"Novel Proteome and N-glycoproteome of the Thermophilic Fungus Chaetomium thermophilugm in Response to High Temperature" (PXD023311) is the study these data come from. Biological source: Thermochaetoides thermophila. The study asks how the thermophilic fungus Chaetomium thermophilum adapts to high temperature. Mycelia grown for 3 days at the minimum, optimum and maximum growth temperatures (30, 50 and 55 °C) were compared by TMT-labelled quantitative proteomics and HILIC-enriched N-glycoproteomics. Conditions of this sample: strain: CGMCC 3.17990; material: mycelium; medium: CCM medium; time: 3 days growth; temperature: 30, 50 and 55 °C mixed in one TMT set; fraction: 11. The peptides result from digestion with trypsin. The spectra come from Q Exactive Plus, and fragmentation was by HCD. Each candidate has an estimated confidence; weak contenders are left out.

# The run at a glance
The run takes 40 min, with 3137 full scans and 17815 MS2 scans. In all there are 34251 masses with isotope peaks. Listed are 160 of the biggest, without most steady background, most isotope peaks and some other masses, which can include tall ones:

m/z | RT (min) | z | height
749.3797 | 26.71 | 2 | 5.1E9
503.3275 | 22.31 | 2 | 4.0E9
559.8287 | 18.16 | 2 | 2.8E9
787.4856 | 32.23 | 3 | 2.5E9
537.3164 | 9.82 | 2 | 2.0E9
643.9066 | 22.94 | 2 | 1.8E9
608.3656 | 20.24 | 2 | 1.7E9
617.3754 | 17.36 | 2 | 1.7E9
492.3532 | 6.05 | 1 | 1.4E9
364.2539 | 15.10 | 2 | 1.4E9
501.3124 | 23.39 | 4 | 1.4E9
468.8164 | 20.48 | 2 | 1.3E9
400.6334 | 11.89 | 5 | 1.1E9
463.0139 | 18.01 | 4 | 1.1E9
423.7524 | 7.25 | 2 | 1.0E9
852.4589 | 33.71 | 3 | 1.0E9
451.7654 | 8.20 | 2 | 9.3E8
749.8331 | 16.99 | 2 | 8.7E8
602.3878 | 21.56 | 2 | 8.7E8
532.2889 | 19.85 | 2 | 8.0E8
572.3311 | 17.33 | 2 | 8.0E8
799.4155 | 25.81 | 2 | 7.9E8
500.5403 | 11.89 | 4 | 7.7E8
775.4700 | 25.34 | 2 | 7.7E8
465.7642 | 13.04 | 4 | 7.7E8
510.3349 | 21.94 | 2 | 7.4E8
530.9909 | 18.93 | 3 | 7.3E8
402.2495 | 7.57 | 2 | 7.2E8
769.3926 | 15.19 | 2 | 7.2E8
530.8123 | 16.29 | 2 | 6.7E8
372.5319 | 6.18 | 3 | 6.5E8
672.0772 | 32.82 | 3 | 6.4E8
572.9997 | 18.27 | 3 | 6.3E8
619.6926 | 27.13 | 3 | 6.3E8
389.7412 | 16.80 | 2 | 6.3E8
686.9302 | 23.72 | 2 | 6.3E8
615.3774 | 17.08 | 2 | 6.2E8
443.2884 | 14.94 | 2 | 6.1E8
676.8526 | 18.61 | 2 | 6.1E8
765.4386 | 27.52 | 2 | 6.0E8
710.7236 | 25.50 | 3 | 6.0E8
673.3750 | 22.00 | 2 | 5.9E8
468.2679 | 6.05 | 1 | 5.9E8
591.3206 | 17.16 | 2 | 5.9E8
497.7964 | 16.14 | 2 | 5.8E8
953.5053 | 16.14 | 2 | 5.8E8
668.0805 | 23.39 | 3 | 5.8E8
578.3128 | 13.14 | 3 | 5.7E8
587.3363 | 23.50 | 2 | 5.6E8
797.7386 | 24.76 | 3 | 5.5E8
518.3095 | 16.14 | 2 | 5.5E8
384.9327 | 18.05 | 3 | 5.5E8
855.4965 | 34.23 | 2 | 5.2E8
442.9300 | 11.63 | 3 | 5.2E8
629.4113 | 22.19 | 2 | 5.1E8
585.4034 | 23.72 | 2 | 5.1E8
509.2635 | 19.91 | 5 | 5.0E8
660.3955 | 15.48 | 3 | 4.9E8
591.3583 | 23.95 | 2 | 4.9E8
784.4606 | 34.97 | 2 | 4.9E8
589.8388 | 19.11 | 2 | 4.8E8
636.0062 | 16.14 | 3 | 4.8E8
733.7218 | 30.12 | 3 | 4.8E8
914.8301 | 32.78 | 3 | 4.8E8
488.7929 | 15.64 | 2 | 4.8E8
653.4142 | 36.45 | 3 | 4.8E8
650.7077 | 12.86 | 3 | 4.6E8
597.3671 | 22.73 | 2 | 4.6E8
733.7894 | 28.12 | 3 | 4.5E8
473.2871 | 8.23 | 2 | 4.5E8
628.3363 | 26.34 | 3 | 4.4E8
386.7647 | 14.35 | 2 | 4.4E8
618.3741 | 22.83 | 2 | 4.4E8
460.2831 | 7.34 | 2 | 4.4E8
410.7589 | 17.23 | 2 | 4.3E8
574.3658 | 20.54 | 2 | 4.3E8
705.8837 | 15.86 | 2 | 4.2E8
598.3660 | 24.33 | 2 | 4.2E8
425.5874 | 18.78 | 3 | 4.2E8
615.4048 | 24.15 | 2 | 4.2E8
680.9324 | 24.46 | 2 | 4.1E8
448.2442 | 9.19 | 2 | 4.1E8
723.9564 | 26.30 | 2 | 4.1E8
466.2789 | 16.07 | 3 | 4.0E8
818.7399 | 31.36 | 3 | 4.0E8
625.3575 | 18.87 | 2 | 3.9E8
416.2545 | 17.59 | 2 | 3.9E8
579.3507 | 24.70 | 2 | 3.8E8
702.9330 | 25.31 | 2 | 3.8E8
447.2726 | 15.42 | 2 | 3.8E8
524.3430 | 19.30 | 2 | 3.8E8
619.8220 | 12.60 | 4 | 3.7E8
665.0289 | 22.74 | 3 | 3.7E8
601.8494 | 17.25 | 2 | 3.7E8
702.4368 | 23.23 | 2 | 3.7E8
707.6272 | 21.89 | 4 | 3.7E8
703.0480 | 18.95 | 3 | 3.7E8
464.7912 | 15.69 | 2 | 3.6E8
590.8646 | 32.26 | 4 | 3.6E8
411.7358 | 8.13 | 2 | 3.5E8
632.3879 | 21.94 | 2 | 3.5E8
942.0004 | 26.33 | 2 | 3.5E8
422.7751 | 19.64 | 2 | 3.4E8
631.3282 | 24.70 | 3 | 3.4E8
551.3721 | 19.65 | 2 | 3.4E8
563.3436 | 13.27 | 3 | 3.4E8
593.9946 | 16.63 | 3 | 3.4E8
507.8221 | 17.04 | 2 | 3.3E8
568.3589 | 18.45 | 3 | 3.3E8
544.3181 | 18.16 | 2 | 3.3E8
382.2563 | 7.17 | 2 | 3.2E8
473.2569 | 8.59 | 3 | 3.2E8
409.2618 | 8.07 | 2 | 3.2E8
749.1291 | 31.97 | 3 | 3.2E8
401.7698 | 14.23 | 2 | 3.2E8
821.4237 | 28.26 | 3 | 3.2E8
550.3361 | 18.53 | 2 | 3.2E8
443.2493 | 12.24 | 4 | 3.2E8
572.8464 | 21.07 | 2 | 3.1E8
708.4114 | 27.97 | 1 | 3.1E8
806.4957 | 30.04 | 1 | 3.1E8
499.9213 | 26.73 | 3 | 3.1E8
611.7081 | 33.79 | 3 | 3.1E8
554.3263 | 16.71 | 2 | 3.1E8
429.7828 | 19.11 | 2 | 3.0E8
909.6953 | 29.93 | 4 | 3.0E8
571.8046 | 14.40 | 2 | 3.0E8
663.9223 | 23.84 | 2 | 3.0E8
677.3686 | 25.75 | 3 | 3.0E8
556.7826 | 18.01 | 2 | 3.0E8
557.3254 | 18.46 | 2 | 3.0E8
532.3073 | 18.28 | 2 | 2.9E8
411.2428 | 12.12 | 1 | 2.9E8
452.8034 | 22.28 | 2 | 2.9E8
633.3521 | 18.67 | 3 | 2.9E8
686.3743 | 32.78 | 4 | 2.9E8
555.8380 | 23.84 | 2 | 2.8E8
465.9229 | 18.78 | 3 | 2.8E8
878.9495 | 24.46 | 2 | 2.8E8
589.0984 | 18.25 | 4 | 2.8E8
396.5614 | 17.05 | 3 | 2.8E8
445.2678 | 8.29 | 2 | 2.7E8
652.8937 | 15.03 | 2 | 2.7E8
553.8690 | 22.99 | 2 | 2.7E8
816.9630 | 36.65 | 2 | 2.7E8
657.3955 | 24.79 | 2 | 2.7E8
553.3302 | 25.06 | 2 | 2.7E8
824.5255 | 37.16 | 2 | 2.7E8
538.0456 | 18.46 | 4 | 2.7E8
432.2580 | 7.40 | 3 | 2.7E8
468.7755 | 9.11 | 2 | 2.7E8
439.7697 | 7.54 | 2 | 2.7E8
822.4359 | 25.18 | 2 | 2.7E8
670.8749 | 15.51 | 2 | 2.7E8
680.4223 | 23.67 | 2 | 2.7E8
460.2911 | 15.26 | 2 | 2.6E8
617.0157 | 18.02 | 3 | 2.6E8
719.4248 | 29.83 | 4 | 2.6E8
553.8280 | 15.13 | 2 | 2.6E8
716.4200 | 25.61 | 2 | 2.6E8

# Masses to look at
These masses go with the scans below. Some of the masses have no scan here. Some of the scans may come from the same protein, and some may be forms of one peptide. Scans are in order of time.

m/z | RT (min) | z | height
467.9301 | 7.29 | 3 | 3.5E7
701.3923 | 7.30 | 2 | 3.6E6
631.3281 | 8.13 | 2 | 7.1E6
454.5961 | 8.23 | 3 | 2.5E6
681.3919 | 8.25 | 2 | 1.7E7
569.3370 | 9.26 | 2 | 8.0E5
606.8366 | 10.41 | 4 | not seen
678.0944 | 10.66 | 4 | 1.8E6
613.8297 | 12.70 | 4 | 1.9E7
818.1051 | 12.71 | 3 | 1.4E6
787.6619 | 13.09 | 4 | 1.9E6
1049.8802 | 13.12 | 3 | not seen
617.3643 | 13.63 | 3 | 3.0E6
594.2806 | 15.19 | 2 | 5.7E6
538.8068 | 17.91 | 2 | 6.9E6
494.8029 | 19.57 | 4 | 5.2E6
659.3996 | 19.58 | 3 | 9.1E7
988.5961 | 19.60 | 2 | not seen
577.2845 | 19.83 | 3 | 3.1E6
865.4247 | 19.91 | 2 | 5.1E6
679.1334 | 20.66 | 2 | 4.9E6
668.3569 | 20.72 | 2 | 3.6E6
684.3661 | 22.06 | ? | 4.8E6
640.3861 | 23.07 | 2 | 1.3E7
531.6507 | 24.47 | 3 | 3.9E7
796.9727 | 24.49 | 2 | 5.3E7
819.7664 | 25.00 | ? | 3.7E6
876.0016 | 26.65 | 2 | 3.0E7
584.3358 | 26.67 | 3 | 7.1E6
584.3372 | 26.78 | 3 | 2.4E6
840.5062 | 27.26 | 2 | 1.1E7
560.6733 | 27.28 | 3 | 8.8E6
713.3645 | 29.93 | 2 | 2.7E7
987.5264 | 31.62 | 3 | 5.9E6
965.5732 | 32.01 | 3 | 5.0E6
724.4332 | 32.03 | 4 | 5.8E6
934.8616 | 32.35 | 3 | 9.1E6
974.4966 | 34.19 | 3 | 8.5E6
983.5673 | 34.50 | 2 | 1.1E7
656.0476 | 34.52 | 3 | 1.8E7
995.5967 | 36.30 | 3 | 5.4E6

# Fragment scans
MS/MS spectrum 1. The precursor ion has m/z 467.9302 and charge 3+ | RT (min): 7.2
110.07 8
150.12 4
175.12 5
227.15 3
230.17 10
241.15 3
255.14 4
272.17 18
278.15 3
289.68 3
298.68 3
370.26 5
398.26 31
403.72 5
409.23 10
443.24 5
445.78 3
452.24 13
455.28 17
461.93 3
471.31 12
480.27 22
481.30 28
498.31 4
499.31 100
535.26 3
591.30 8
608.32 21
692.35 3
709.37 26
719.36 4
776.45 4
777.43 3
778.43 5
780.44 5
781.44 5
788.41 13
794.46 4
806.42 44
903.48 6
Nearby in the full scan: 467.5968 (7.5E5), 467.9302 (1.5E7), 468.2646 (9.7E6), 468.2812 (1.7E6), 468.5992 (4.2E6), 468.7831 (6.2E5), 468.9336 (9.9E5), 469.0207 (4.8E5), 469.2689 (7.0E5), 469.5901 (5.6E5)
Labelled peaks:
499.31: b3
806.42: y7
398.26: b2
481.30: b3-H2O
709.37: y6
480.27: y4
608.32: y5
272.17: y2
452.24: y8 2+
788.41: y7-H2O
471.31: a3
230.17: tag ion
409.23: y3
591.30: y5-NH3
110.07: imm. H
903.48: y8
403.72: y7 2+
370.26: a2
175.12: y1
443.24: y8-H2O 2+
255.14: y2-NH3
776.45: b6-H2O
794.46: b6
535.26: PTQAH internal
461.93: parent-H2O 3+
692.35: y6-NH3
Peptide candidates:
1. (+229.16)-PATPPTQAHPR 99%

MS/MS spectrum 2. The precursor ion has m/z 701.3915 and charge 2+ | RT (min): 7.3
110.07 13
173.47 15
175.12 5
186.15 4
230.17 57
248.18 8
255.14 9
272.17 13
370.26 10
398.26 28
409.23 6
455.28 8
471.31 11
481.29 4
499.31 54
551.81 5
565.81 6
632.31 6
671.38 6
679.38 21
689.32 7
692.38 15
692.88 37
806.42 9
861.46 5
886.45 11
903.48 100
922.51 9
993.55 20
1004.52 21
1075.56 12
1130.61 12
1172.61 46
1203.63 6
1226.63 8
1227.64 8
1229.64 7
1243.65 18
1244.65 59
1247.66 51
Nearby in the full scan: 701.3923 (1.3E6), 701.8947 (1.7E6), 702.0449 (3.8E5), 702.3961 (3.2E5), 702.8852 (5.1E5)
Same neutral mass as scan 1, in a different charge state and at about the same time. Shared peaks include scan 1's b2, b3, y1, y2, y3, y7 and y8.
Labelled peaks:
903.48: y8
230.17: tag ion
499.31: b3
692.88: parent-NH3 2+
398.26: b2
1004.52: y9
993.55: b8
692.38: parent-H2O 2+
272.17: y2
110.07: imm. H
1075.56: y10
1130.61: b9
886.45: y8-NH3
471.31: a3
370.26: a2
806.42: y7
255.14: y2-NH3
922.51: b7
632.31: PPTQAH internal
565.81: b9 2+
409.23: y3
175.12: y1
481.29: b3-H2O
Peptide candidates:
1. (+229.16)-PATPPTQAHPR 99%

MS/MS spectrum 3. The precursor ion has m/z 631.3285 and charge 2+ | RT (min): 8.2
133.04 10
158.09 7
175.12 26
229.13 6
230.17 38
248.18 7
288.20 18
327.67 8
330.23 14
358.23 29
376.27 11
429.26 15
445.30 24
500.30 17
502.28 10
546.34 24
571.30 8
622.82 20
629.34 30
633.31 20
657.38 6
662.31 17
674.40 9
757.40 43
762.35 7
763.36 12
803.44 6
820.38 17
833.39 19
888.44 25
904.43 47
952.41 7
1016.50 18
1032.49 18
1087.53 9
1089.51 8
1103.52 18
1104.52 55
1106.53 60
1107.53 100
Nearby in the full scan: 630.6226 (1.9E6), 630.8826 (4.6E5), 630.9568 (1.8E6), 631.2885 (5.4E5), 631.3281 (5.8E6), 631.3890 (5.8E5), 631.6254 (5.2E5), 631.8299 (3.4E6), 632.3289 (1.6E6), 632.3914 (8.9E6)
Labelled peaks:
904.43: y8
757.40: b5
230.17: tag ion
629.34: b4
358.23: b1
175.12: y1
888.44: b6
633.31: y5
622.82: parent-NH3 2+
833.39: y7
1016.50: b7
500.30: b3
429.26: b2
330.23: a1
1087.53: b8
158.09: y1-NH3
762.35: y6
229.13: y2-NH3
Peptide candidates:
1. (+229.16)-QAAEQMQAR 99%

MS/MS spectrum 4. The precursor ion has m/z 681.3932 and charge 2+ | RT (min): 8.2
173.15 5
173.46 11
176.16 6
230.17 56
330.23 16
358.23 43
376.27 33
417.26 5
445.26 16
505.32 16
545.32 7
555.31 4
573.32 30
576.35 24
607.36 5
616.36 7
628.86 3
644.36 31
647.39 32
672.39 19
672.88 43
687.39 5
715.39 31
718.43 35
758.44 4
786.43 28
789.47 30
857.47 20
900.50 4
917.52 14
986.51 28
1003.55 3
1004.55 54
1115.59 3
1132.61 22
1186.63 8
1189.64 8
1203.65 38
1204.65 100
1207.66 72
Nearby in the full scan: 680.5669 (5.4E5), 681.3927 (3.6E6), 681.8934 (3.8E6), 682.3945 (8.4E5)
Labelled peaks:
230.17: tag ion
1004.55: y8
672.88: parent-NH3 2+
358.23: b1
718.43: y5
376.27: y1
647.39: y4
715.39: b5
644.36: b4
789.47: y6
573.32: b3
986.51: b8
786.43: b6
576.35: y3
857.47: b7
672.39: parent-H2O 2+
505.32: y2
330.23: a1
445.26: b2
917.52: y7
545.32: a3
616.36: a4
417.26: a2
687.39: a5
900.50: y7-NH3
758.44: a6
555.31: b3-H2O
Peptide candidates:
1. (+229.16)-QSQAAAAEK(+229.16) 99%

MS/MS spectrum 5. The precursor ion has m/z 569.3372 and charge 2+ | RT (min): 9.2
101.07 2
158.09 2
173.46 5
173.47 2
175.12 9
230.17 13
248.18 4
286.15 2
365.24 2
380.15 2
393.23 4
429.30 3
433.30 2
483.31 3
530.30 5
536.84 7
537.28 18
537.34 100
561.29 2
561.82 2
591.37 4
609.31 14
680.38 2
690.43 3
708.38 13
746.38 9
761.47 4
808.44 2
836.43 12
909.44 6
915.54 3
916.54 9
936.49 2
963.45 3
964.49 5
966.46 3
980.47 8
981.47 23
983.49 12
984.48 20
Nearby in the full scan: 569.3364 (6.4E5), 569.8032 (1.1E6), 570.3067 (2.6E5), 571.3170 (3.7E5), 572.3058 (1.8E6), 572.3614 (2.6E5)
Labelled peaks:
537.34: parent-CH4SO 2+
230.17: tag ion
591.37: y4
761.47: y6
690.43: y5
483.31: b3-CH4SO
433.30: y2
Peptide candidates:
1. (+229.16)-M(+15.99)AVGTGK(+229.16) 90%

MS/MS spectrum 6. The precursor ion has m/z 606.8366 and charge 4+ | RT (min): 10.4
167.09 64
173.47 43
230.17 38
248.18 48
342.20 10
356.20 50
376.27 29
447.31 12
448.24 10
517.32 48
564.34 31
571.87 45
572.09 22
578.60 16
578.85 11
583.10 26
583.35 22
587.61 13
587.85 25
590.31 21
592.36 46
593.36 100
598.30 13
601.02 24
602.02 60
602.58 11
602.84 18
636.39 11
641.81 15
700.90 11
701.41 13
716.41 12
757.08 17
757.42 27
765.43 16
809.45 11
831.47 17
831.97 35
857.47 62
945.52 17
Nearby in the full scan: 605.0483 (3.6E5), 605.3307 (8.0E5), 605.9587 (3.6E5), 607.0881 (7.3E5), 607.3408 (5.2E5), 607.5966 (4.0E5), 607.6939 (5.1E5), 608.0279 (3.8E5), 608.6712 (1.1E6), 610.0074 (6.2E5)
Labelled peaks:
857.47: y12 2+
356.20: b4 2+
517.32: b3
571.87: y7 2+
230.17: tag ion
376.27: y1
602.84: parent-NH3 4+ iso1
765.43: y10 2+
641.81: b9 2+
701.41: y9 2+ iso1
602.58: parent-NH3 4+
636.39: y8 2+
700.90: y9 2+
448.24: b6 2+
Peptide candidates:
1. (+229.16)-SSLH(+57.02)PSEEEPPK(+229.16)TGGK(+229.16) 40%

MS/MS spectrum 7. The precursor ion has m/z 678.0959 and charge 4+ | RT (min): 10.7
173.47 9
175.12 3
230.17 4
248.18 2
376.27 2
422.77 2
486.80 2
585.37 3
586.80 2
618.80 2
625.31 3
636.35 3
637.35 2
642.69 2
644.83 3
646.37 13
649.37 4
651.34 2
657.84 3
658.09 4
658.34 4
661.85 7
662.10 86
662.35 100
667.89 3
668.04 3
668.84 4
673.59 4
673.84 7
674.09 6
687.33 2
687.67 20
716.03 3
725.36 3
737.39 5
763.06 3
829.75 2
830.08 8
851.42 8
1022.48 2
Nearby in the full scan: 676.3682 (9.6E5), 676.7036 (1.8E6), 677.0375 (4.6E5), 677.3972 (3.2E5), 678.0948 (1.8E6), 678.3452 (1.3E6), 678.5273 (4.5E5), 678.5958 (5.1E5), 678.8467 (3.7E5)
Labelled peaks:
662.35: parent-CH4SO 4+ iso1
662.10: parent-CH4SO 4+
687.67: b14 3+
673.84: parent-NH3 4+
674.09: parent-NH3 4+ iso1
737.39: b9 2+
673.59: parent-H2O 4+
649.37: y5
230.17: tag ion
585.37: y5-CH4SO
725.36: b15 3+
763.06: b16 3+
175.12: y1
636.35: b7 2+
422.77: b3 2+
618.80: y10 2+
586.80: y10-CH4SO 2+
486.80: b4 2+
1022.48: b14-NH3 2+
Peptide candidates:
1. (+229.16)-K(+229.16)QEQGQNSDRDSNDILM(+15.99)TR 90%

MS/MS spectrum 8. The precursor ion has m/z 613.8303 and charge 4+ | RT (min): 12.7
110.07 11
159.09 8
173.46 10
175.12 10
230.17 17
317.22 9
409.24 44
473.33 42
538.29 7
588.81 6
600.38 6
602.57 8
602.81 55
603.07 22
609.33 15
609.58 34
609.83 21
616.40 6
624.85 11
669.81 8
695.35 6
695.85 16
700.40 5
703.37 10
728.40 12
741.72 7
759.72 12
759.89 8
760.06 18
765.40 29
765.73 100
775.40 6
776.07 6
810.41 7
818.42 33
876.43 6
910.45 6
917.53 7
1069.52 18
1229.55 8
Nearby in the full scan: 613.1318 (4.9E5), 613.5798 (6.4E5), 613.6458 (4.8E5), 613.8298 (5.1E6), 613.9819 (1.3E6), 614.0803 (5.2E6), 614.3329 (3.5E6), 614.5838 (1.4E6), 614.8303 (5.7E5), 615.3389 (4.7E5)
Labelled peaks:
602.81: b7 2+
409.24: b3 2+
609.58: parent-NH3 4+
818.42: y12 2+
609.83: parent-NH3 4+ iso1
760.06: b14 3+
230.17: tag ion
695.85: b8 2+
609.33: parent-H2O 4+
624.85: y8 2+
703.37: y14 3+
175.12: y1
317.22: y3 2+
159.09: imm. W
759.89: b9 2+
917.53: y6-NH3
538.29: b6 2+
810.41: b10 2+
616.40: y3-NH3
910.45: b12 2+
Peptide candidates:
1. (+229.16)-DK(+229.16)DSGNEWQTAETK(+229.16)R 99%

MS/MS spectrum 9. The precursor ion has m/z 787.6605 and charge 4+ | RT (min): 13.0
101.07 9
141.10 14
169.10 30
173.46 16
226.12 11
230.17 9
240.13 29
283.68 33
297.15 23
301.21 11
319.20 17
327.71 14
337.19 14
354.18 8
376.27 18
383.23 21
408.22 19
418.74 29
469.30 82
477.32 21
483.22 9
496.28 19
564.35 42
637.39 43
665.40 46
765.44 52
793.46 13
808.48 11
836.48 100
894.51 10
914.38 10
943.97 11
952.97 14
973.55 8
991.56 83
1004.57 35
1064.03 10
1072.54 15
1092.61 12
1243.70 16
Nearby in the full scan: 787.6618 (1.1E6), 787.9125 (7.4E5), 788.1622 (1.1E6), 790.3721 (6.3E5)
Labelled peaks:
836.48: b7
991.56: y7
469.30: b3
765.44: b6
665.40: y4
637.39: b5
564.35: y3
1004.57: b9
169.10: PA internal
240.13: APA internal
297.15: PAQ internal
477.32: y2
408.22: PAPAA internal
496.28: y7 2+
376.27: y1
1243.70: b12
1072.54: y18 2+
952.97: y15 2+
141.10: PA-CO internal
337.19: PAPA internal
793.46: y5
1092.61: y8
301.21: b1
943.97: y15-H2O 2+
808.48: a7
226.12: PQ internal
1064.03: y18-NH3 2+
894.51: y6
101.07: imm. Q
230.17: tag ion
354.18: PQQ internal
973.55: y7-H2O
Peptide candidates:
1. (+229.16)-APAPAQAPAPAAPQQQSEN(+0.98)TPTQTSTK(+229.16) 45%
2. (+229.16)-APAPAQAPAPAAPQ(+0.98)QQSENTPTQTSTK(+229.16) 15%
3. (+229.16)-APAPAQAPAPAAPQQQ(+0.98)SENTPTQTSTK(+229.16) 15%
4. (+229.16)-APAPAQAPAPAAPQQ(+0.98)QSENTPTQTSTK(+229.16) 15%

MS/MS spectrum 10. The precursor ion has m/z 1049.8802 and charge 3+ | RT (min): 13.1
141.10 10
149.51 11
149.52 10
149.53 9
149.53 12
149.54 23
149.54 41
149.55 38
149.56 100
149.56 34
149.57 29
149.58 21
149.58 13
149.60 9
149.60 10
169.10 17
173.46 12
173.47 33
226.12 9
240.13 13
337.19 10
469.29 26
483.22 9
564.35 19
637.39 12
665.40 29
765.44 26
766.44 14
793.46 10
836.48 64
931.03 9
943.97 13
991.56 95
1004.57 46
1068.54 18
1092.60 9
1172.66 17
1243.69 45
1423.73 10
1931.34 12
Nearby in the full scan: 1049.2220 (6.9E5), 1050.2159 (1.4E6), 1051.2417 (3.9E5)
Labelled peaks:
991.56: y7
836.48: b7
1004.57: b9
1243.69: b12
665.40: y4
765.44: b6
469.29: b3
564.35: y3
169.10: PA internal
1172.66: b11
943.97: y15-H2O 2+
240.13: APA internal
637.39: b5
141.10: PA-CO internal
337.19: PAPA internal
793.46: y5
226.12: PQ internal
1092.60: y8
Peptide candidates:
1. (+229.16)-APAPAQAPAPAAPQQQSEN(+0.98)TPTQTSTK(+229.16) 65%
2. (+229.16)-APAPAQAPAPAAPQQQ(+0.98)SENTPTQTSTK(+229.16) 10%
3. (+229.16)-APAPAQAPAPAAPQQ(+0.98)QSENTPTQTSTK(+229.16) 10%
4. (+229.16)-APAPAQAPAPAAPQ(+0.98)QQSENTPTQTSTK(+229.16) 5%

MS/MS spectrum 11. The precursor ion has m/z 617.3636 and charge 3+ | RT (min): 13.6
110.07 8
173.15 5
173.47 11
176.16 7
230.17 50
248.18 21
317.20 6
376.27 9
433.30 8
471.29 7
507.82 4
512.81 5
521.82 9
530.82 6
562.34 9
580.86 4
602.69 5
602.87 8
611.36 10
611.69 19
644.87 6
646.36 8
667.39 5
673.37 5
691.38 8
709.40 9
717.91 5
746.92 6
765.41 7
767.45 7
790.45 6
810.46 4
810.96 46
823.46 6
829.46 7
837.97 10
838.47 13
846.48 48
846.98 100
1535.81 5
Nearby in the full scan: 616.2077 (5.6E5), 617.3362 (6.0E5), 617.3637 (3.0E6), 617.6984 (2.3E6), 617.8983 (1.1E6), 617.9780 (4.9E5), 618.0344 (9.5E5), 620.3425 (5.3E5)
Labelled peaks:
230.17: tag ion
611.69: parent-NH3 3+
611.36: parent-H2O 3+
562.34: y3
376.27: y1
521.82: b5-H2O 2+
709.40: b8 2+
433.30: y2
691.38: y4
767.45: y9 2+
317.20: b1
644.87: b7 2+
790.45: y5
530.82: b5 2+
717.91: y8 2+
673.37: y4-H2O
667.39: y7 2+
Peptide candidates:
1. (+229.16)-SVTE(+57.02)K(+229.16)VEEGK(+229.16) 75%

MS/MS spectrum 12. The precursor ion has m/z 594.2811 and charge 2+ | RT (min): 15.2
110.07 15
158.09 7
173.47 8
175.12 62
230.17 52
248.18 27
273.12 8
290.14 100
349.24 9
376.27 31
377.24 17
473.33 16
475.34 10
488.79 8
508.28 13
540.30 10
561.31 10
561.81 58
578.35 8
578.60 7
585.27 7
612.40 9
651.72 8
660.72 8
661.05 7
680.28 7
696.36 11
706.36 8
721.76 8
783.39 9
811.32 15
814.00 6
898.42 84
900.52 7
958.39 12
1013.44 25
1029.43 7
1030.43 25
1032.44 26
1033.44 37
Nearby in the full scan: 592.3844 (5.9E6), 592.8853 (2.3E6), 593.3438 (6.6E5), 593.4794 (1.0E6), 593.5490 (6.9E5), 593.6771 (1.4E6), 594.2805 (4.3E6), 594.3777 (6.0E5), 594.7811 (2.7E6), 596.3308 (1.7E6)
Labelled peaks:
290.14: y2
898.42: b6
175.12: y1
230.17: tag ion
1013.44: b7
377.24: b1
811.32: y7
508.28: b2
696.36: b4
349.24: a1
783.39: b5
273.12: y2-NH3
158.09: y1-NH3
585.27: parent-H2O 2+
680.28: y6
Peptide candidates:
1. (+229.16)-FMSTSDDR 99%

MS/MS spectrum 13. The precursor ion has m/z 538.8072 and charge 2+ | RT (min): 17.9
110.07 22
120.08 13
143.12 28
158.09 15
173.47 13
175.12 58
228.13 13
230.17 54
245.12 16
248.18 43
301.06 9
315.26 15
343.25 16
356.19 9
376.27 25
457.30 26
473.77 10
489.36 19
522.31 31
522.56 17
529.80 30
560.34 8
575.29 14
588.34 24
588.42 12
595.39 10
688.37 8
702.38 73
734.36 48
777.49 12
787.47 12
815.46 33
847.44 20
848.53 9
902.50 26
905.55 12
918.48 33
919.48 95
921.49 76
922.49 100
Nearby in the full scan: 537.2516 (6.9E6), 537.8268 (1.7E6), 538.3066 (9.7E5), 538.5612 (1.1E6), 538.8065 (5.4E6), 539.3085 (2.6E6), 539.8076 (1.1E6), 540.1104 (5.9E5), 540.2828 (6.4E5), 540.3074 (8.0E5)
Labelled peaks:
702.38: b4
175.12: y1
230.17: tag ion
734.36: y6
815.46: b5
529.80: parent-H2O 2+
902.50: b6
457.30: b2
588.34: b3
245.12: y2-NH3
343.25: b1
315.26: a1
158.09: y1-NH3
787.47: a5
560.34: a3
Peptide candidates:
1. (+229.16)-INMNLSR 99%

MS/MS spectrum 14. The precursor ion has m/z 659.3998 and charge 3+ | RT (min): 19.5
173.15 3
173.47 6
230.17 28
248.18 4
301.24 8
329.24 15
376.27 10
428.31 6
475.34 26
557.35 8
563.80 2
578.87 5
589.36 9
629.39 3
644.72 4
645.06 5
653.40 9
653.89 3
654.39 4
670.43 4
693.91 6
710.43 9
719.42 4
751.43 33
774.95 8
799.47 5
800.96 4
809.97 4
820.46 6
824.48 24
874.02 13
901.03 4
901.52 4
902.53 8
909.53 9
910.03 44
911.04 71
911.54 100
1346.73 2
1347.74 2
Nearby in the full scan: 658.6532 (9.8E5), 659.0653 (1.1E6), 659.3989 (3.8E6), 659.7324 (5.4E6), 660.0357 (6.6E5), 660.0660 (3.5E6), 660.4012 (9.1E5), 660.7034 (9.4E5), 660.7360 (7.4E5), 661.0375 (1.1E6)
Labelled peaks:
751.43: b9 2+
230.17: tag ion
475.34: y2
824.48: y10 2+
329.24: b1
376.27: y1
710.43: y8 2+
589.36: y6 2+
653.40: parent-H2O 3+
557.35: b3
301.24: a1
774.95: y9 2+
428.31: b2
820.46: y5
693.91: b8 2+
799.47: b5
578.87: b6 2+
719.42: y4
800.96: b10 2+
654.39: y7 2+ iso1
670.43: b4
653.89: y7 2+
629.39: b7 2+
Peptide candidates:
1. (+229.16)-VVELEK(+229.16)TEDVK(+229.16) 99%

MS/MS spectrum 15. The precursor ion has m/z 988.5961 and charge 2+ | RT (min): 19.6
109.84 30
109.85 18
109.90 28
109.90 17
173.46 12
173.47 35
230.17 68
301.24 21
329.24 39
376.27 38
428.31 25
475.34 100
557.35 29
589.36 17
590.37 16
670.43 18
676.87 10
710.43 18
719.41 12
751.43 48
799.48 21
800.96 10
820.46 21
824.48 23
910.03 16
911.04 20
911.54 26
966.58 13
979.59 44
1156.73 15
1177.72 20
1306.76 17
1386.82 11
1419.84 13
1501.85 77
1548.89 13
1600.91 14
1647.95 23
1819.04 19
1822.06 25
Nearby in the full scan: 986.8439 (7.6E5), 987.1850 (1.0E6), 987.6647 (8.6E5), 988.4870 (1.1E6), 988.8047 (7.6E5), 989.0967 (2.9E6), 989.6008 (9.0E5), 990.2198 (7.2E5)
The same neutral mass as scan 14, in a different charge state and at about the same time. Recurring here: that scan's b10 2+, y1, y2, y4, y5, y6 2+, y8 2+ and y10 2+.
Labelled peaks:
475.34: y2
1501.85: b9
230.17: tag ion
751.43: b9 2+
979.59: parent-H2O 2+
329.24: b1
376.27: y1
557.35: b3
428.31: b2
1647.95: y10
824.48: y10 2+
820.46: y5
799.48: b5
301.24: a1
1177.72: y6
710.43: y8 2+
670.43: b4
589.36: y6 2+
1306.76: y7
590.37: y3
1156.73: b6
1600.91: b10
1419.84: y8
1548.89: y9
719.41: y4
1386.82: b8
800.96: b10 2+
Peptide candidates:
1. (+229.16)-VVELEK(+229.16)TEDVK(+229.16) 99%

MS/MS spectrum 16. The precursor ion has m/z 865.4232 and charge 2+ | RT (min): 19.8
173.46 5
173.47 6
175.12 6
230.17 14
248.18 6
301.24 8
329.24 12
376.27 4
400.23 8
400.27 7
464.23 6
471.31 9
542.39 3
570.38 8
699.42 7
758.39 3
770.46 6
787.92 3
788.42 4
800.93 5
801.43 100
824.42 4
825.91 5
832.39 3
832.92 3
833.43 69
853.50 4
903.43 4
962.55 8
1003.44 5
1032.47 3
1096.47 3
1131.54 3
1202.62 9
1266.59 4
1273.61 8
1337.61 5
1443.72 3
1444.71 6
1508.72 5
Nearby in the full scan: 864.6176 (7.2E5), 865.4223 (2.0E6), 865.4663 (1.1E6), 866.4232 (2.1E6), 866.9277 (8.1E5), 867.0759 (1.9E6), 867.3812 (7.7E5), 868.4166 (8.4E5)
Labelled peaks:
833.43: parent-CH4SO 2+
230.17: tag ion
329.24: b1
1202.62: b10-CH4SO
471.31: b3
400.23: y4-CH4SO
301.24: a1
570.38: b4
699.42: b5
400.27: b2
175.12: y1
770.46: b6
464.23: y4
1337.61: y13-CH4SO
853.50: b7-CH4SO
542.39: a4
1096.47: y10-CH4SO
Peptide candidates:
1. (+229.16)-VAAVEAM(+15.99)YADM(+15.99)AAR 99%

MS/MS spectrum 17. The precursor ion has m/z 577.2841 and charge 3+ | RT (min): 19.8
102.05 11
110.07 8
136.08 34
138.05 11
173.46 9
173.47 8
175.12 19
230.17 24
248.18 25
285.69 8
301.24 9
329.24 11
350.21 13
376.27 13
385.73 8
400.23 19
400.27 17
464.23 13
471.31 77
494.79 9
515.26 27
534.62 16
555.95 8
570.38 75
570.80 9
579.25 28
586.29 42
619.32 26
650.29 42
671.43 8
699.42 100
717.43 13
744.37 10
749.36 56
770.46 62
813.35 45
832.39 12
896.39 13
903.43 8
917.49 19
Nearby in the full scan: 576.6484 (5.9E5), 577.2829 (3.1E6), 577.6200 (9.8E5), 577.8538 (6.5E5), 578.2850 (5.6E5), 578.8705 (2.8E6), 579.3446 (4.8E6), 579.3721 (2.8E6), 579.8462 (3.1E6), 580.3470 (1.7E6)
The same neutral mass as scan 16, in a different charge state and at about the same time. Recurring here: scan 16's b1, b2, b3, b4, b5, b6, y1 and y4.
Labelled peaks:
699.42: b5
471.31: b3
570.38: b4
770.46: b6
749.36: y7-CH4SO
813.35: y7
586.29: y6-CH4SO
650.29: y6
136.08: imm. Y
579.25: y5
515.26: y5-CH4SO
230.17: tag ion
400.23: y4-CH4SO
175.12: y1
917.49: b7
400.27: b2
896.39: y8-CH4SO
464.23: y4
102.05: imm. E
329.24: b1
301.24: a1
555.95: parent-CH4SO 3+
671.43: a5
Peptide candidates:
1. (+229.16)-VAAVEAM(+15.99)YADM(+15.99)AAR 99%

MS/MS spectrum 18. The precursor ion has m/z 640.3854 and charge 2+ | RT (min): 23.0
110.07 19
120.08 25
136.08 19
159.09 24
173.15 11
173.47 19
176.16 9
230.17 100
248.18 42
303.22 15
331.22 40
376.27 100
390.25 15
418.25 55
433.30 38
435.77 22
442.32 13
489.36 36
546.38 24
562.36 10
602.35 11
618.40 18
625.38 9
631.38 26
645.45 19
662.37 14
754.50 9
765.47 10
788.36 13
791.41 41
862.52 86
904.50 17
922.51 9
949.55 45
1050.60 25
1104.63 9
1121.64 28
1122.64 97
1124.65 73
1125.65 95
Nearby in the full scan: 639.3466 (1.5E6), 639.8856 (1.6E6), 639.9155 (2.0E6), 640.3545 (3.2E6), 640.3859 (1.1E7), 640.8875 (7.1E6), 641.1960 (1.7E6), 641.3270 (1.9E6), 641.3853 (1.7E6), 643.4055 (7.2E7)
Labelled peaks:
376.27: y1
230.17: tag ion
862.52: y5
418.25: b2
949.55: y6
791.41: b5
331.22: b1
489.36: y2
631.38: parent-H2O 2+
120.08: imm. F
618.40: y3
904.50: b6
390.25: a2
303.22: a1
662.37: b4
765.47: y4
Peptide candidates:
1. (+229.16)-TSPFELK(+229.16) 99%

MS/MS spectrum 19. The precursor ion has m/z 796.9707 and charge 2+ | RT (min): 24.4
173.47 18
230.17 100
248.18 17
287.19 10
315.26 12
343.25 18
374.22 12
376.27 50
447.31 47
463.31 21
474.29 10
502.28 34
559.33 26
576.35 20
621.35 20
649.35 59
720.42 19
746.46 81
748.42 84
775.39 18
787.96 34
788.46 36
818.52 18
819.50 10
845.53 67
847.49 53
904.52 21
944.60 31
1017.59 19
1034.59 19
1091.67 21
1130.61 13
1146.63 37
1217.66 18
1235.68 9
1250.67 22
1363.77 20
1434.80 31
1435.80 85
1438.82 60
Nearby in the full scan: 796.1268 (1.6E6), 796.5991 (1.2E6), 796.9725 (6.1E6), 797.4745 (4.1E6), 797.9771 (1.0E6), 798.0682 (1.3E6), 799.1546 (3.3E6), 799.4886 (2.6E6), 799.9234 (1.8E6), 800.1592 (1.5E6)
Labelled peaks:
230.17: tag ion
748.42: b5
746.46: y5
845.53: y6
649.35: b4
847.49: b6
376.27: y1
447.31: y2
1146.63: b9
788.46: parent-NH3 2+
502.28: b3
787.96: parent-H2O 2+
944.60: y7
559.33: y3-NH3
1091.67: y8
621.35: a4
576.35: y3
1017.59: b8
720.42: a5
1217.66: b10
374.22: b2
287.19: b1
819.50: a6
474.29: a3
Peptide candidates:
1. (+229.16)-GSQFVVGLEAK(+229.16) 99%

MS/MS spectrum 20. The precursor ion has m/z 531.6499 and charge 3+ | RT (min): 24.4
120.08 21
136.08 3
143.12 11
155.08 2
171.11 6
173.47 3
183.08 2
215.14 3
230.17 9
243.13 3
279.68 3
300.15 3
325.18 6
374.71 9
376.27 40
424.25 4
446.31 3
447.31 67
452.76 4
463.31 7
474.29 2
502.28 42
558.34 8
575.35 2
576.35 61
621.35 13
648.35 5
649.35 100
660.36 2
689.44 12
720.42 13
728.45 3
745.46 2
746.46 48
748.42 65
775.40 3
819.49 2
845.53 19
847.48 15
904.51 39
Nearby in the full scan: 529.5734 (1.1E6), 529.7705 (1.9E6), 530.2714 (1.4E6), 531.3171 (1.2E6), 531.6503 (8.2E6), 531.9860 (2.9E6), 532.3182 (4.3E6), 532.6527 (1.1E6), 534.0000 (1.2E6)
The same neutral mass as scan 19, at another charge and at about the same time. The peaks in common include scan 19's b4, b5, b6, y1, y2, y3, y5 and y6.
Labelled peaks:
649.35: b4
447.31: y2
748.42: b5
576.35: y3
746.46: y5
502.28: b3
376.27: y1
904.51: b7
120.08: imm. F
845.53: y6
847.48: b6
621.35: a4
720.42: a5
689.44: y4
143.12: GL-CO internal
230.17: tag ion
558.34: y3-H2O
171.11: GL internal
243.13: LE internal
215.14: LE-CO internal
279.68: y3-H2O 2+
728.45: y5-H2O
300.15: GLE internal
819.49: a6
474.29: a3
Peptide candidates:
1. (+229.16)-GSQFVVGLEAK(+229.16) 99%

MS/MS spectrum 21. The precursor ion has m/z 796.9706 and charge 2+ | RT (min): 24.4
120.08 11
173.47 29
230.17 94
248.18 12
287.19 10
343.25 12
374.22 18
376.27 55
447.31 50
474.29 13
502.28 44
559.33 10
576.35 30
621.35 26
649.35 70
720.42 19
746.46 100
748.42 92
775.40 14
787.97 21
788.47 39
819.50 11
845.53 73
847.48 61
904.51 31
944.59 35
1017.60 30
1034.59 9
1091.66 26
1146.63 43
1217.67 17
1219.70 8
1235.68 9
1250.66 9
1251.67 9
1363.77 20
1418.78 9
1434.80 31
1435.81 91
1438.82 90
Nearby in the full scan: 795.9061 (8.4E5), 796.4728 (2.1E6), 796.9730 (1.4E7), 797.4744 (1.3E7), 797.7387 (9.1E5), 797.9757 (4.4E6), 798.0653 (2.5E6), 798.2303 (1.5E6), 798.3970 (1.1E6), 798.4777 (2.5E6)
Same precursor as scan 19 and at about the same time. Shared peaks include that scan's b10, y1, y2, y3, y5, y6, y7 and y8.
Labelled peaks:
746.46: y5
230.17: tag ion
748.42: b5
845.53: y6
649.35: b4
847.48: b6
376.27: y1
447.31: y2
502.28: b3
1146.63: b9
788.47: parent-NH3 2+
944.59: y7
904.51: b7
1017.60: b8
576.35: y3
1091.66: y8
621.35: a4
787.97: parent-H2O 2+
720.42: a5
374.22: b2
1217.67: b10
474.29: a3
120.08: imm. F
559.33: y3-NH3
287.19: b1
Peptide candidates:
1. (+229.16)-GSQFVVGLEAK(+229.16) 99%

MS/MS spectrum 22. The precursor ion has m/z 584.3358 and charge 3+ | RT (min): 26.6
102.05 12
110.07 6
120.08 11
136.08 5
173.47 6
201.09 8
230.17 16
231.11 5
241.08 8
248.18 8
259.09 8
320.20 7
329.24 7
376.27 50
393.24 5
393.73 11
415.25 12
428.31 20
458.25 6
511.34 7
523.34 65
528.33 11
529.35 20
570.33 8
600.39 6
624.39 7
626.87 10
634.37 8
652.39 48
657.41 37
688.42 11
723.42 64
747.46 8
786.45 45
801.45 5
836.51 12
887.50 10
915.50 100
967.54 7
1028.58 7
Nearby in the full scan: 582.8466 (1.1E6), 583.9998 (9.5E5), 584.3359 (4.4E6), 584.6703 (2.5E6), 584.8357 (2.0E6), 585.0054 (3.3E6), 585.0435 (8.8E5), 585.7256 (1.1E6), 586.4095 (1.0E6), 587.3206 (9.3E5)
Labelled peaks:
915.50: b6
523.34: y2
723.42: y4
376.27: y1
652.39: y3
786.45: b5
657.41: b4
428.31: b2
529.35: b3
230.17: tag ion
102.05: imm. E
836.51: y5
120.08: imm. F
887.50: a6
259.09: EE internal
634.37: y3-H2O
241.08: EE-H2O internal
201.09: AE internal
329.24: b1
1028.58: b7
511.34: b3-H2O
Peptide candidates:
1. (+229.16)-VVTQEEIAEFK(+229.16) 99%

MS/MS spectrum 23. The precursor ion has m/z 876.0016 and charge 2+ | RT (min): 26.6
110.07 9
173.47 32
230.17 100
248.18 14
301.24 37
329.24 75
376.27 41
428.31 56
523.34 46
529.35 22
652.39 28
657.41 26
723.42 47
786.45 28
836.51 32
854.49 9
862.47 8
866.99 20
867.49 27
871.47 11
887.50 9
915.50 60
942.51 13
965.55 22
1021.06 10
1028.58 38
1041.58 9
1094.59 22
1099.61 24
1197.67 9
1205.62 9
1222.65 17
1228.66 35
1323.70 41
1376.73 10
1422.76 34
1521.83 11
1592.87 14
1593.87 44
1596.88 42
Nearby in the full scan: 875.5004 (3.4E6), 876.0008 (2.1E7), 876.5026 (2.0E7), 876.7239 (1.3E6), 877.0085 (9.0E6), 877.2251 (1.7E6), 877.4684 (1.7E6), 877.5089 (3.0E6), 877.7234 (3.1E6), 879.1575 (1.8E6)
Same neutral mass as scan 22, at another charge and at about the same time. Recurring here: scan 22's b5, b6, b7, y1, y2, y3, y4 and y5.
Labelled peaks:
230.17: tag ion
329.24: b1
915.50: b6
428.31: b2
723.42: y4
523.34: y2
1323.70: y9
376.27: y1
1028.58: b7
301.24: a1
1228.66: b9
1422.76: y10
836.51: y5
786.45: b5
652.39: y3
867.49: parent-NH3 2+
657.41: b4
1099.61: b8
529.35: b3
1094.59: y7
965.55: y6
866.99: parent-H2O 2+
1222.65: y8
1205.62: y8-NH3
887.50: a6
Peptide candidates:
1. (+229.16)-VVTQEEIAEFK(+229.16) 99%

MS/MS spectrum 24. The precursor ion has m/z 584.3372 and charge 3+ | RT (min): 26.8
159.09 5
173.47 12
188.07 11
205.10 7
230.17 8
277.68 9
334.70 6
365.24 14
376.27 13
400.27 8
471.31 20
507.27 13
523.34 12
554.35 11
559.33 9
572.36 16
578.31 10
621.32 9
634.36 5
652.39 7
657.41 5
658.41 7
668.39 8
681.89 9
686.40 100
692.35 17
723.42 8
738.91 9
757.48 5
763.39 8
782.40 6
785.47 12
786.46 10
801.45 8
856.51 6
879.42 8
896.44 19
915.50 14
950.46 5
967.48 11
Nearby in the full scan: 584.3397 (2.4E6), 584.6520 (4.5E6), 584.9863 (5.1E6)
The same neutral mass as scan 23, at another charge and at about the same time. The peaks in common include scan 23's b4, b5, b6, y1, y2, y3 and y4.
Labelled peaks:
915.50: b6
376.27: y1
523.34: y2
786.46: b5
230.17: tag ion
723.42: y4
652.39: y3
657.41: b4
Peptide candidates:
1. (+229.16)-VVTQEEIAEFK(+229.16) 90%

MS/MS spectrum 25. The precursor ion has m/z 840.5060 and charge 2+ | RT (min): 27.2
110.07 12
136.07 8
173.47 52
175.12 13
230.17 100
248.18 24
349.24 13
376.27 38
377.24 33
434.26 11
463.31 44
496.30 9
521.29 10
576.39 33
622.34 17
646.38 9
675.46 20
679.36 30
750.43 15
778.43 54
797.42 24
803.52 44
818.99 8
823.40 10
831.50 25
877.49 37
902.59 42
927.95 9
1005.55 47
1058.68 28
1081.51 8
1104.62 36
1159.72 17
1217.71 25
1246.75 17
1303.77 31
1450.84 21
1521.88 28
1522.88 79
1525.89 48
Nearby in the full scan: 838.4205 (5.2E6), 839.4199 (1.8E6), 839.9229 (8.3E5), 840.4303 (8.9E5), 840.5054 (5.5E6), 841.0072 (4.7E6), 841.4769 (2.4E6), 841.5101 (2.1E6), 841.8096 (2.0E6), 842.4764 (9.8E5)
Labelled peaks:
230.17: tag ion
778.43: b6
1005.55: b8
463.31: y2
803.52: y5
902.59: y6
376.27: y1
877.49: b7
1104.62: b9
576.39: y3
377.24: b1
1303.77: y11
679.36: b5
1058.68: y8
831.50: parent-H2O 2+
1217.71: b10
675.46: y4
1159.72: y9
622.34: b4
1246.75: y10
750.43: a6
349.24: a1
434.26: b2
521.29: b3
Peptide candidates:
1. (+229.16)-FGSTGVVQVLSK(+229.16) 99%

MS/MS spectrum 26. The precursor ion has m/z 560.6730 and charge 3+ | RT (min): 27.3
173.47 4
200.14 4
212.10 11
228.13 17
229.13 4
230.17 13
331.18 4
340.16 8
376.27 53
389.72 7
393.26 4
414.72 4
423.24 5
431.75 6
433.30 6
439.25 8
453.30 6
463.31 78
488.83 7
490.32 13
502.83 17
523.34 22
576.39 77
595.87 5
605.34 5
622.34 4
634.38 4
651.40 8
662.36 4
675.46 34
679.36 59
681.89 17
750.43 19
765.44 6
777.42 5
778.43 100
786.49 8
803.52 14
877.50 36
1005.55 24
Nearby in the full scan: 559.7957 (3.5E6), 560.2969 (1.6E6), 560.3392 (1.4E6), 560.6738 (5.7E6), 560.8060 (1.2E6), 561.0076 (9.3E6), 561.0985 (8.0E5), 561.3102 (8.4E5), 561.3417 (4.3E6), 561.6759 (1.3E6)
The same neutral mass as scan 25, at another charge and at about the same time. Recurring here: that scan's b6, b7, b8, y1, y2, y3, y4 and y5.
Labelled peaks:
778.43: b6
463.31: y2
576.39: y3
679.36: b5
376.27: y1
877.50: b7
675.46: y4
1005.55: b8
750.43: a6
228.13: VQ internal
803.52: y5
230.17: tag ion
786.49: y5-NH3
200.14: VQ-CO internal
622.34: b4
393.26: y5-H2O 2+
Peptide candidates:
1. (+229.16)-FGSTGVVQVLSK(+229.16) 99%

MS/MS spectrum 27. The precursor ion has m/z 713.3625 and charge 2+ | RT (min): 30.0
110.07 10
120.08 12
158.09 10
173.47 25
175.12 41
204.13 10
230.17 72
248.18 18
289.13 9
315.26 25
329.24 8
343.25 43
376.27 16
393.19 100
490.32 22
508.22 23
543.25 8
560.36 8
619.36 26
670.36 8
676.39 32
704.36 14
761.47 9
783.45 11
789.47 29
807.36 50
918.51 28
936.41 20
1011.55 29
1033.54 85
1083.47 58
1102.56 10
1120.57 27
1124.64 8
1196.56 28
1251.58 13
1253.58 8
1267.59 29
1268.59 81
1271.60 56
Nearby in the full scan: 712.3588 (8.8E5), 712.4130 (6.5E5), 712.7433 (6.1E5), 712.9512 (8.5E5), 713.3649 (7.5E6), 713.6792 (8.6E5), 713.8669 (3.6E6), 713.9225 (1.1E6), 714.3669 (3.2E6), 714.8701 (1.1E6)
Labelled peaks:
393.19: y3
1033.54: b7
230.17: tag ion
1083.47: y9
807.36: y7
343.25: b1
175.12: y1
676.39: b4
789.47: b5
918.51: b6
1120.57: b8
619.36: b3
315.26: a1
508.22: y4
490.32: b2
936.41: y8
704.36: parent-H2O 2+
120.08: imm. F
1102.56: b8-H2O
158.09: y1-NH3
289.13: y2-NH3
761.47: a5
Peptide candidates:
1. (+229.16)-LFEGIEDSMR 99%

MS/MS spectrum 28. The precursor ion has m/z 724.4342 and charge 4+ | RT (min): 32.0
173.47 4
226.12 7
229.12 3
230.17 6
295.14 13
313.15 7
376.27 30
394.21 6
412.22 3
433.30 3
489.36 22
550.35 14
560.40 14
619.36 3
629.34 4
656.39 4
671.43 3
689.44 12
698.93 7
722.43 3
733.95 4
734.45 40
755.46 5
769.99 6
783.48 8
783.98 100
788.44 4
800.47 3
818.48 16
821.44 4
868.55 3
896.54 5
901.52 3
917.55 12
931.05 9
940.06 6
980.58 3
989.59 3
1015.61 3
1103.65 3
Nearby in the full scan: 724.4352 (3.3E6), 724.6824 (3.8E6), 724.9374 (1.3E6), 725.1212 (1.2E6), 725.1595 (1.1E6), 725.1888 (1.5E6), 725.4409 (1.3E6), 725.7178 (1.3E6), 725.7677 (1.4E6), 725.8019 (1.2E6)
Labelled peaks:
783.98: b12 2+
734.45: b11 2+
376.27: y1
489.36: y2
818.48: y5
550.35: b7 2+
560.40: y3
295.14: PQS-H2O internal
689.44: y4
917.55: y6
931.05: b15-H2O 2+
313.15: PQS internal
226.12: PQ internal
698.93: b10 2+
940.06: b15 2+
230.17: tag ion
896.54: b14 2+
629.34: b5
229.12: DL internal
980.58: b16-H2O 2+
412.22: VPQS internal
671.43: y4-H2O
989.59: b16 2+
1103.65: y8
800.47: y5-H2O
Peptide candidates:
1. (+229.16)-GGVADLK(+229.16)PSLAVPQSVVEEALK(+229.16) 99%

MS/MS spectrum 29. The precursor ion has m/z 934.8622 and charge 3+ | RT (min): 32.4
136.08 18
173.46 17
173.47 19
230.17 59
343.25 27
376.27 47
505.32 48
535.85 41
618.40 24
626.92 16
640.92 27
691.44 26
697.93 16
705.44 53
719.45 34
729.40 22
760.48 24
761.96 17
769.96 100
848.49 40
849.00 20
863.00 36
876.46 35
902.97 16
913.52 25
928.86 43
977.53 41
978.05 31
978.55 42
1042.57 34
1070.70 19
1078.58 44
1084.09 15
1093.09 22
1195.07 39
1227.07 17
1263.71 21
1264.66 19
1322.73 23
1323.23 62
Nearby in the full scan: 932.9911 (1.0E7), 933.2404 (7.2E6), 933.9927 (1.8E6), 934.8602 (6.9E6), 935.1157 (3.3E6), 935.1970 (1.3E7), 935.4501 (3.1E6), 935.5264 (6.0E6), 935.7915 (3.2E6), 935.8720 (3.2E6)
Labelled peaks:
769.96: b9 2+
230.17: tag ion
705.44: b8 2+
505.32: y2
376.27: y1
1078.58: y7
928.86: parent-H2O 3+
978.55: b12 2+ iso1
535.85: b5 2+
977.53: y6
848.49: y5
863.00: b10 2+
1042.57: b13 2+
719.45: y4
978.05: b12 2+
343.25: b1
640.92: b7 2+
913.52: b11 2+
618.40: y3
1093.09: b14 2+
1264.66: y8
1070.70: b5
1084.09: b14-H2O 2+
Peptide candidates:
1. (+229.16)-LQLK(+229.16)EPLEEWTEETIEK(+229.16) 99%

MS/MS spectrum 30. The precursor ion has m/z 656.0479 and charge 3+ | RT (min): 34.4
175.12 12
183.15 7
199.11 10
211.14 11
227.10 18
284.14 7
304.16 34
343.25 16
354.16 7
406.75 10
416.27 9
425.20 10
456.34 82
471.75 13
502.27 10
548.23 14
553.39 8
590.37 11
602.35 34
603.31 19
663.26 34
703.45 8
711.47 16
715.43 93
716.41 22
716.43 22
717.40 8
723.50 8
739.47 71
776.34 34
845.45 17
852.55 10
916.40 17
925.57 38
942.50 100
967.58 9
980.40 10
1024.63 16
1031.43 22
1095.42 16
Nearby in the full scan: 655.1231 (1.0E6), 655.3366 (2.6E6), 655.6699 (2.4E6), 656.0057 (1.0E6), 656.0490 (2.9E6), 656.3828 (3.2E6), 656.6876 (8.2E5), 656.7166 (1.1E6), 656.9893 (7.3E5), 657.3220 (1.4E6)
Labelled peaks:
942.50: y9
715.43: b4
925.57: b6
602.35: b3
227.10: PE internal
845.45: y8
1024.63: b7
471.75: y9 2+
175.12: y1
211.14: LP internal
199.11: PE-CO internal
502.27: y5
416.27: b2
183.15: LP-CO internal
Peptide candidates:
1. (+229.16)-SVWLPLVPELTAANAR 99%

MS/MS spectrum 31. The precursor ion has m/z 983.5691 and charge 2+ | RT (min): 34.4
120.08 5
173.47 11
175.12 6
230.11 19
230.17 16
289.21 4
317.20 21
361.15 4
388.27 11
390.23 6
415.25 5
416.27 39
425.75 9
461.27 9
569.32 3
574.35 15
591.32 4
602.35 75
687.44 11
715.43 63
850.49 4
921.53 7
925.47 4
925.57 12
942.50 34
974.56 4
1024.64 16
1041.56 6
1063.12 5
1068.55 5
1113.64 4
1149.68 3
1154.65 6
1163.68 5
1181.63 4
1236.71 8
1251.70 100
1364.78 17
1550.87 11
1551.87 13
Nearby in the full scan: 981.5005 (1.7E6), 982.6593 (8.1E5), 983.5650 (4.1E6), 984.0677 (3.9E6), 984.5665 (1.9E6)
The same neutral mass as scan 30, in a different charge state and at about the same time. The peaks in common include scan 30's b2, b3, b4, b6, b7, y1 and y9.
Labelled peaks:
1251.70: y12
602.35: b3
715.43: b4
416.27: b2
942.50: y9
317.20: b1
1364.78: y13
1024.64: b7
230.17: tag ion
574.35: a3
1551.87: y14 iso1
925.57: b6
388.27: a2
687.44: a4
1550.87: y14
1041.56: y10
1154.65: y11
175.12: y1
289.21: a1
974.56: parent-H2O 2+
925.47: y9-NH3
Peptide candidates:
1. (+229.16)-SVWLPLVPELTAANAR 99%

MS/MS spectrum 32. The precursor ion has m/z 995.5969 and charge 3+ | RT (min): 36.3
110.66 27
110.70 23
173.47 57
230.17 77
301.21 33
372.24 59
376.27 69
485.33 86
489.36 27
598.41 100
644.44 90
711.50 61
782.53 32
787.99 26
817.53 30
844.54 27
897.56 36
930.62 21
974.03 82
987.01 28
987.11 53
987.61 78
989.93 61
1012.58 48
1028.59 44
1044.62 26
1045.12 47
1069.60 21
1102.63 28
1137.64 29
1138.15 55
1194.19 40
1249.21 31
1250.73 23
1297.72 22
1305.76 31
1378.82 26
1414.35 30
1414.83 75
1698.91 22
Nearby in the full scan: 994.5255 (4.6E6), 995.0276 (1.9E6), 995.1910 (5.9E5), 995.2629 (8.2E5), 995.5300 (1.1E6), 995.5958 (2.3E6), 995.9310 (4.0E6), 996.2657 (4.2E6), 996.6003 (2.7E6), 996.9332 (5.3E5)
Labelled peaks: none made
Peptide candidates: no reliable match

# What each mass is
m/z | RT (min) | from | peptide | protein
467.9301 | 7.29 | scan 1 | (+229.16)-PATPPTQAHPR | Uncharacterized protein (G0S697)
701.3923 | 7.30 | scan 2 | (+229.16)-PATPPTQAHPR | Uncharacterized protein (G0S697)
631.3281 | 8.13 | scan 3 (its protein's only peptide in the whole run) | (+229.16)-QAAEQMQAR | Translocation protein SEC62 (G0S8L3) (rests on one peptide)
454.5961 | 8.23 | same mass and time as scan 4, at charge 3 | (+229.16)-QSQAAAAEK(+229.16) | Uncharacterized protein (G0S697)
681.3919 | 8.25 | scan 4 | (+229.16)-QSQAAAAEK(+229.16) | Uncharacterized protein (G0S697)
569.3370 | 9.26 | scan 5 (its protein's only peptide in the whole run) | (+229.16)-M(+15.99)AVGTGK(+229.16) | Casein kinase substrate phosphoprotein PP28 domain-containing protein (G0S2J3) (rests on one peptide)
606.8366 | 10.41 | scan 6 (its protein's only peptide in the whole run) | (+229.16)-SSLH(+57.02)PSEEEPPK(+229.16)TGGK(+229.16) (only a guess) | Mitochondrial import inner membrane translocase subunit TIM50 (G0SI68), if the peptide is right (rests on one peptide)
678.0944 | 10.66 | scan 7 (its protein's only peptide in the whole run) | (+229.16)-K(+229.16)QEQGQNSDRDSNDILM(+15.99)TR | pyridoxal kinase (G0SF71) (rests on one peptide)
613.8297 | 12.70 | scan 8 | (+229.16)-DK(+229.16)DSGNEWQTAETK(+229.16)R | Uncharacterized protein (G0S697)
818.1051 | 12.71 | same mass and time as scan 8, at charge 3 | (+229.16)-DK(+229.16)DSGNEWQTAETK(+229.16)R | Uncharacterized protein (G0S697)
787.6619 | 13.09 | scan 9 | (+229.16)-APAPAQAPAPAAPQQQSEN(+0.98)TPTQTSTK(+229.16) (site uncertain) | Uncharacterized protein (G0S697)
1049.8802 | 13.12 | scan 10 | (+229.16)-APAPAQAPAPAAPQQQSEN(+0.98)TPTQTSTK(+229.16) (site uncertain) | Uncharacterized protein (G0S697)
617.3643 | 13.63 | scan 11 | (+229.16)-SVTE(+57.02)K(+229.16)VEEGK(+229.16) (uncertain) | Uncharacterized protein (G0S697), if the peptide is right
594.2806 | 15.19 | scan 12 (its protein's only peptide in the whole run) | (+229.16)-FMSTSDDR | Uncharacterized protein (G0S2N1) (rests on one peptide)
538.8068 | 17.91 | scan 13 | (+229.16)-INMNLSR | Thioredoxin domain-containing protein (G0S8L0)
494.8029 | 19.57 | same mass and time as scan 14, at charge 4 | (+229.16)-VVELEK(+229.16)TEDVK(+229.16) | 60S ribosomal protein L20 (G0SCE2)
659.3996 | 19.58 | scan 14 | (+229.16)-VVELEK(+229.16)TEDVK(+229.16) | 60S ribosomal protein L20 (G0SCE2)
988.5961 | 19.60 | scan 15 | (+229.16)-VVELEK(+229.16)TEDVK(+229.16) | 60S ribosomal protein L20 (G0SCE2)
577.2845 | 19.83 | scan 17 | (+229.16)-VAAVEAM(+15.99)YADM(+15.99)AAR | 60S ribosomal protein L20 (G0SCE2)
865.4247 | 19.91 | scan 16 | (+229.16)-VAAVEAM(+15.99)YADM(+15.99)AAR | 60S ribosomal protein L20 (G0SCE2)
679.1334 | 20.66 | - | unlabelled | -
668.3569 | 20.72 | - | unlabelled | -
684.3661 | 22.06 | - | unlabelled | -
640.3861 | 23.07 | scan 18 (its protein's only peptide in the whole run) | (+229.16)-TSPFELK(+229.16) | Transmembrane 9 superfamily member (G0S7Z3) (rests on one peptide)
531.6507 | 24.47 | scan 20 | (+229.16)-GSQFVVGLEAK(+229.16) | Uncharacterized protein (G0S697)
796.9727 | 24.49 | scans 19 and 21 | (+229.16)-GSQFVVGLEAK(+229.16) | Uncharacterized protein (G0S697)
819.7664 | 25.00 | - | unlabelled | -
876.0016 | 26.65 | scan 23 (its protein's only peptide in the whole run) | (+229.16)-VVTQEEIAEFK(+229.16) | General negative regulator of transcription subunit 4 (G0S8U0) (rests on one peptide)
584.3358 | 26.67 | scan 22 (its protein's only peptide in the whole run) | (+229.16)-VVTQEEIAEFK(+229.16) | General negative regulator of transcription subunit 4 (G0S8U0) (rests on one peptide)
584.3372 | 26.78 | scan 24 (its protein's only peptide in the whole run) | (+229.16)-VVTQEEIAEFK(+229.16) | General negative regulator of transcription subunit 4 (G0S8U0) (rests on one peptide)
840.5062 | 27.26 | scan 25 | (+229.16)-FGSTGVVQVLSK(+229.16) | Putative GTP-binding protein (G0SDR3)
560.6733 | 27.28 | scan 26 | (+229.16)-FGSTGVVQVLSK(+229.16) | Putative GTP-binding protein (G0SDR3)
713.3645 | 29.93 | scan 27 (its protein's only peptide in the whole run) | (+229.16)-LFEGIEDSMR | GMP synthase [glutamine-hydrolyzing] (G0S7K1) (rests on one peptide)
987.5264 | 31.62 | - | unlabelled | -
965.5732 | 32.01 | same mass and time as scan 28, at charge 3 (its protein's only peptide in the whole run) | (+229.16)-GGVADLK(+229.16)PSLAVPQSVVEEALK(+229.16) | Uncharacterized protein (G0S6Y1) (rests on one peptide)
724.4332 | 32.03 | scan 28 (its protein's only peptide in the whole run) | (+229.16)-GGVADLK(+229.16)PSLAVPQSVVEEALK(+229.16) | Uncharacterized protein (G0S6Y1) (rests on one peptide)
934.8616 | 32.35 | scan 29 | (+229.16)-LQLK(+229.16)EPLEEWTEETIEK(+229.16) | Putative GTP-binding protein (G0SDR3)
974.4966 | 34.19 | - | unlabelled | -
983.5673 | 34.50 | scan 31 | (+229.16)-SVWLPLVPELTAANAR | Thioredoxin domain-containing protein (G0S8L0)
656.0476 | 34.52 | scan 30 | (+229.16)-SVWLPLVPELTAANAR | Thioredoxin domain-containing protein (G0S8L0)
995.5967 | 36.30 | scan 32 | unlabelled | -

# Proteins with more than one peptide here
- Scans 1, 2, 4, 8, 9, 10, 19, 20 and 21: 5 peptides of Uncharacterized protein (CTHT_0025970, G0S697, Chaetomium thermophilum). These scans cover residues 68-78, 333-385 and 389-397 of its 530 residues. Scan 11 may belong here too.
- Scans 13, 30 and 31: 2 peptides of Thioredoxin domain-containing protein (CTHT_0038460, G0S8L0, Chaetomium thermophilum). These scans cover residues 499-514 and 592-598 of its 750 residues.
- Scans 14, 15, 16 and 17: 2 peptides of 60S ribosomal protein L20 (CTHT_0056900, G0SCE2, Chaetomium thermophilum). These scans cover residues 100-113 and 126-136 of its 174 residues.
- Scans 25, 26 and 29: 2 peptides of Putative GTP-binding protein (CTHT_0052700, G0SDR3, Chaetomium thermophilum). These scans cover residues 195-211 and 319-330 of its 417 residues.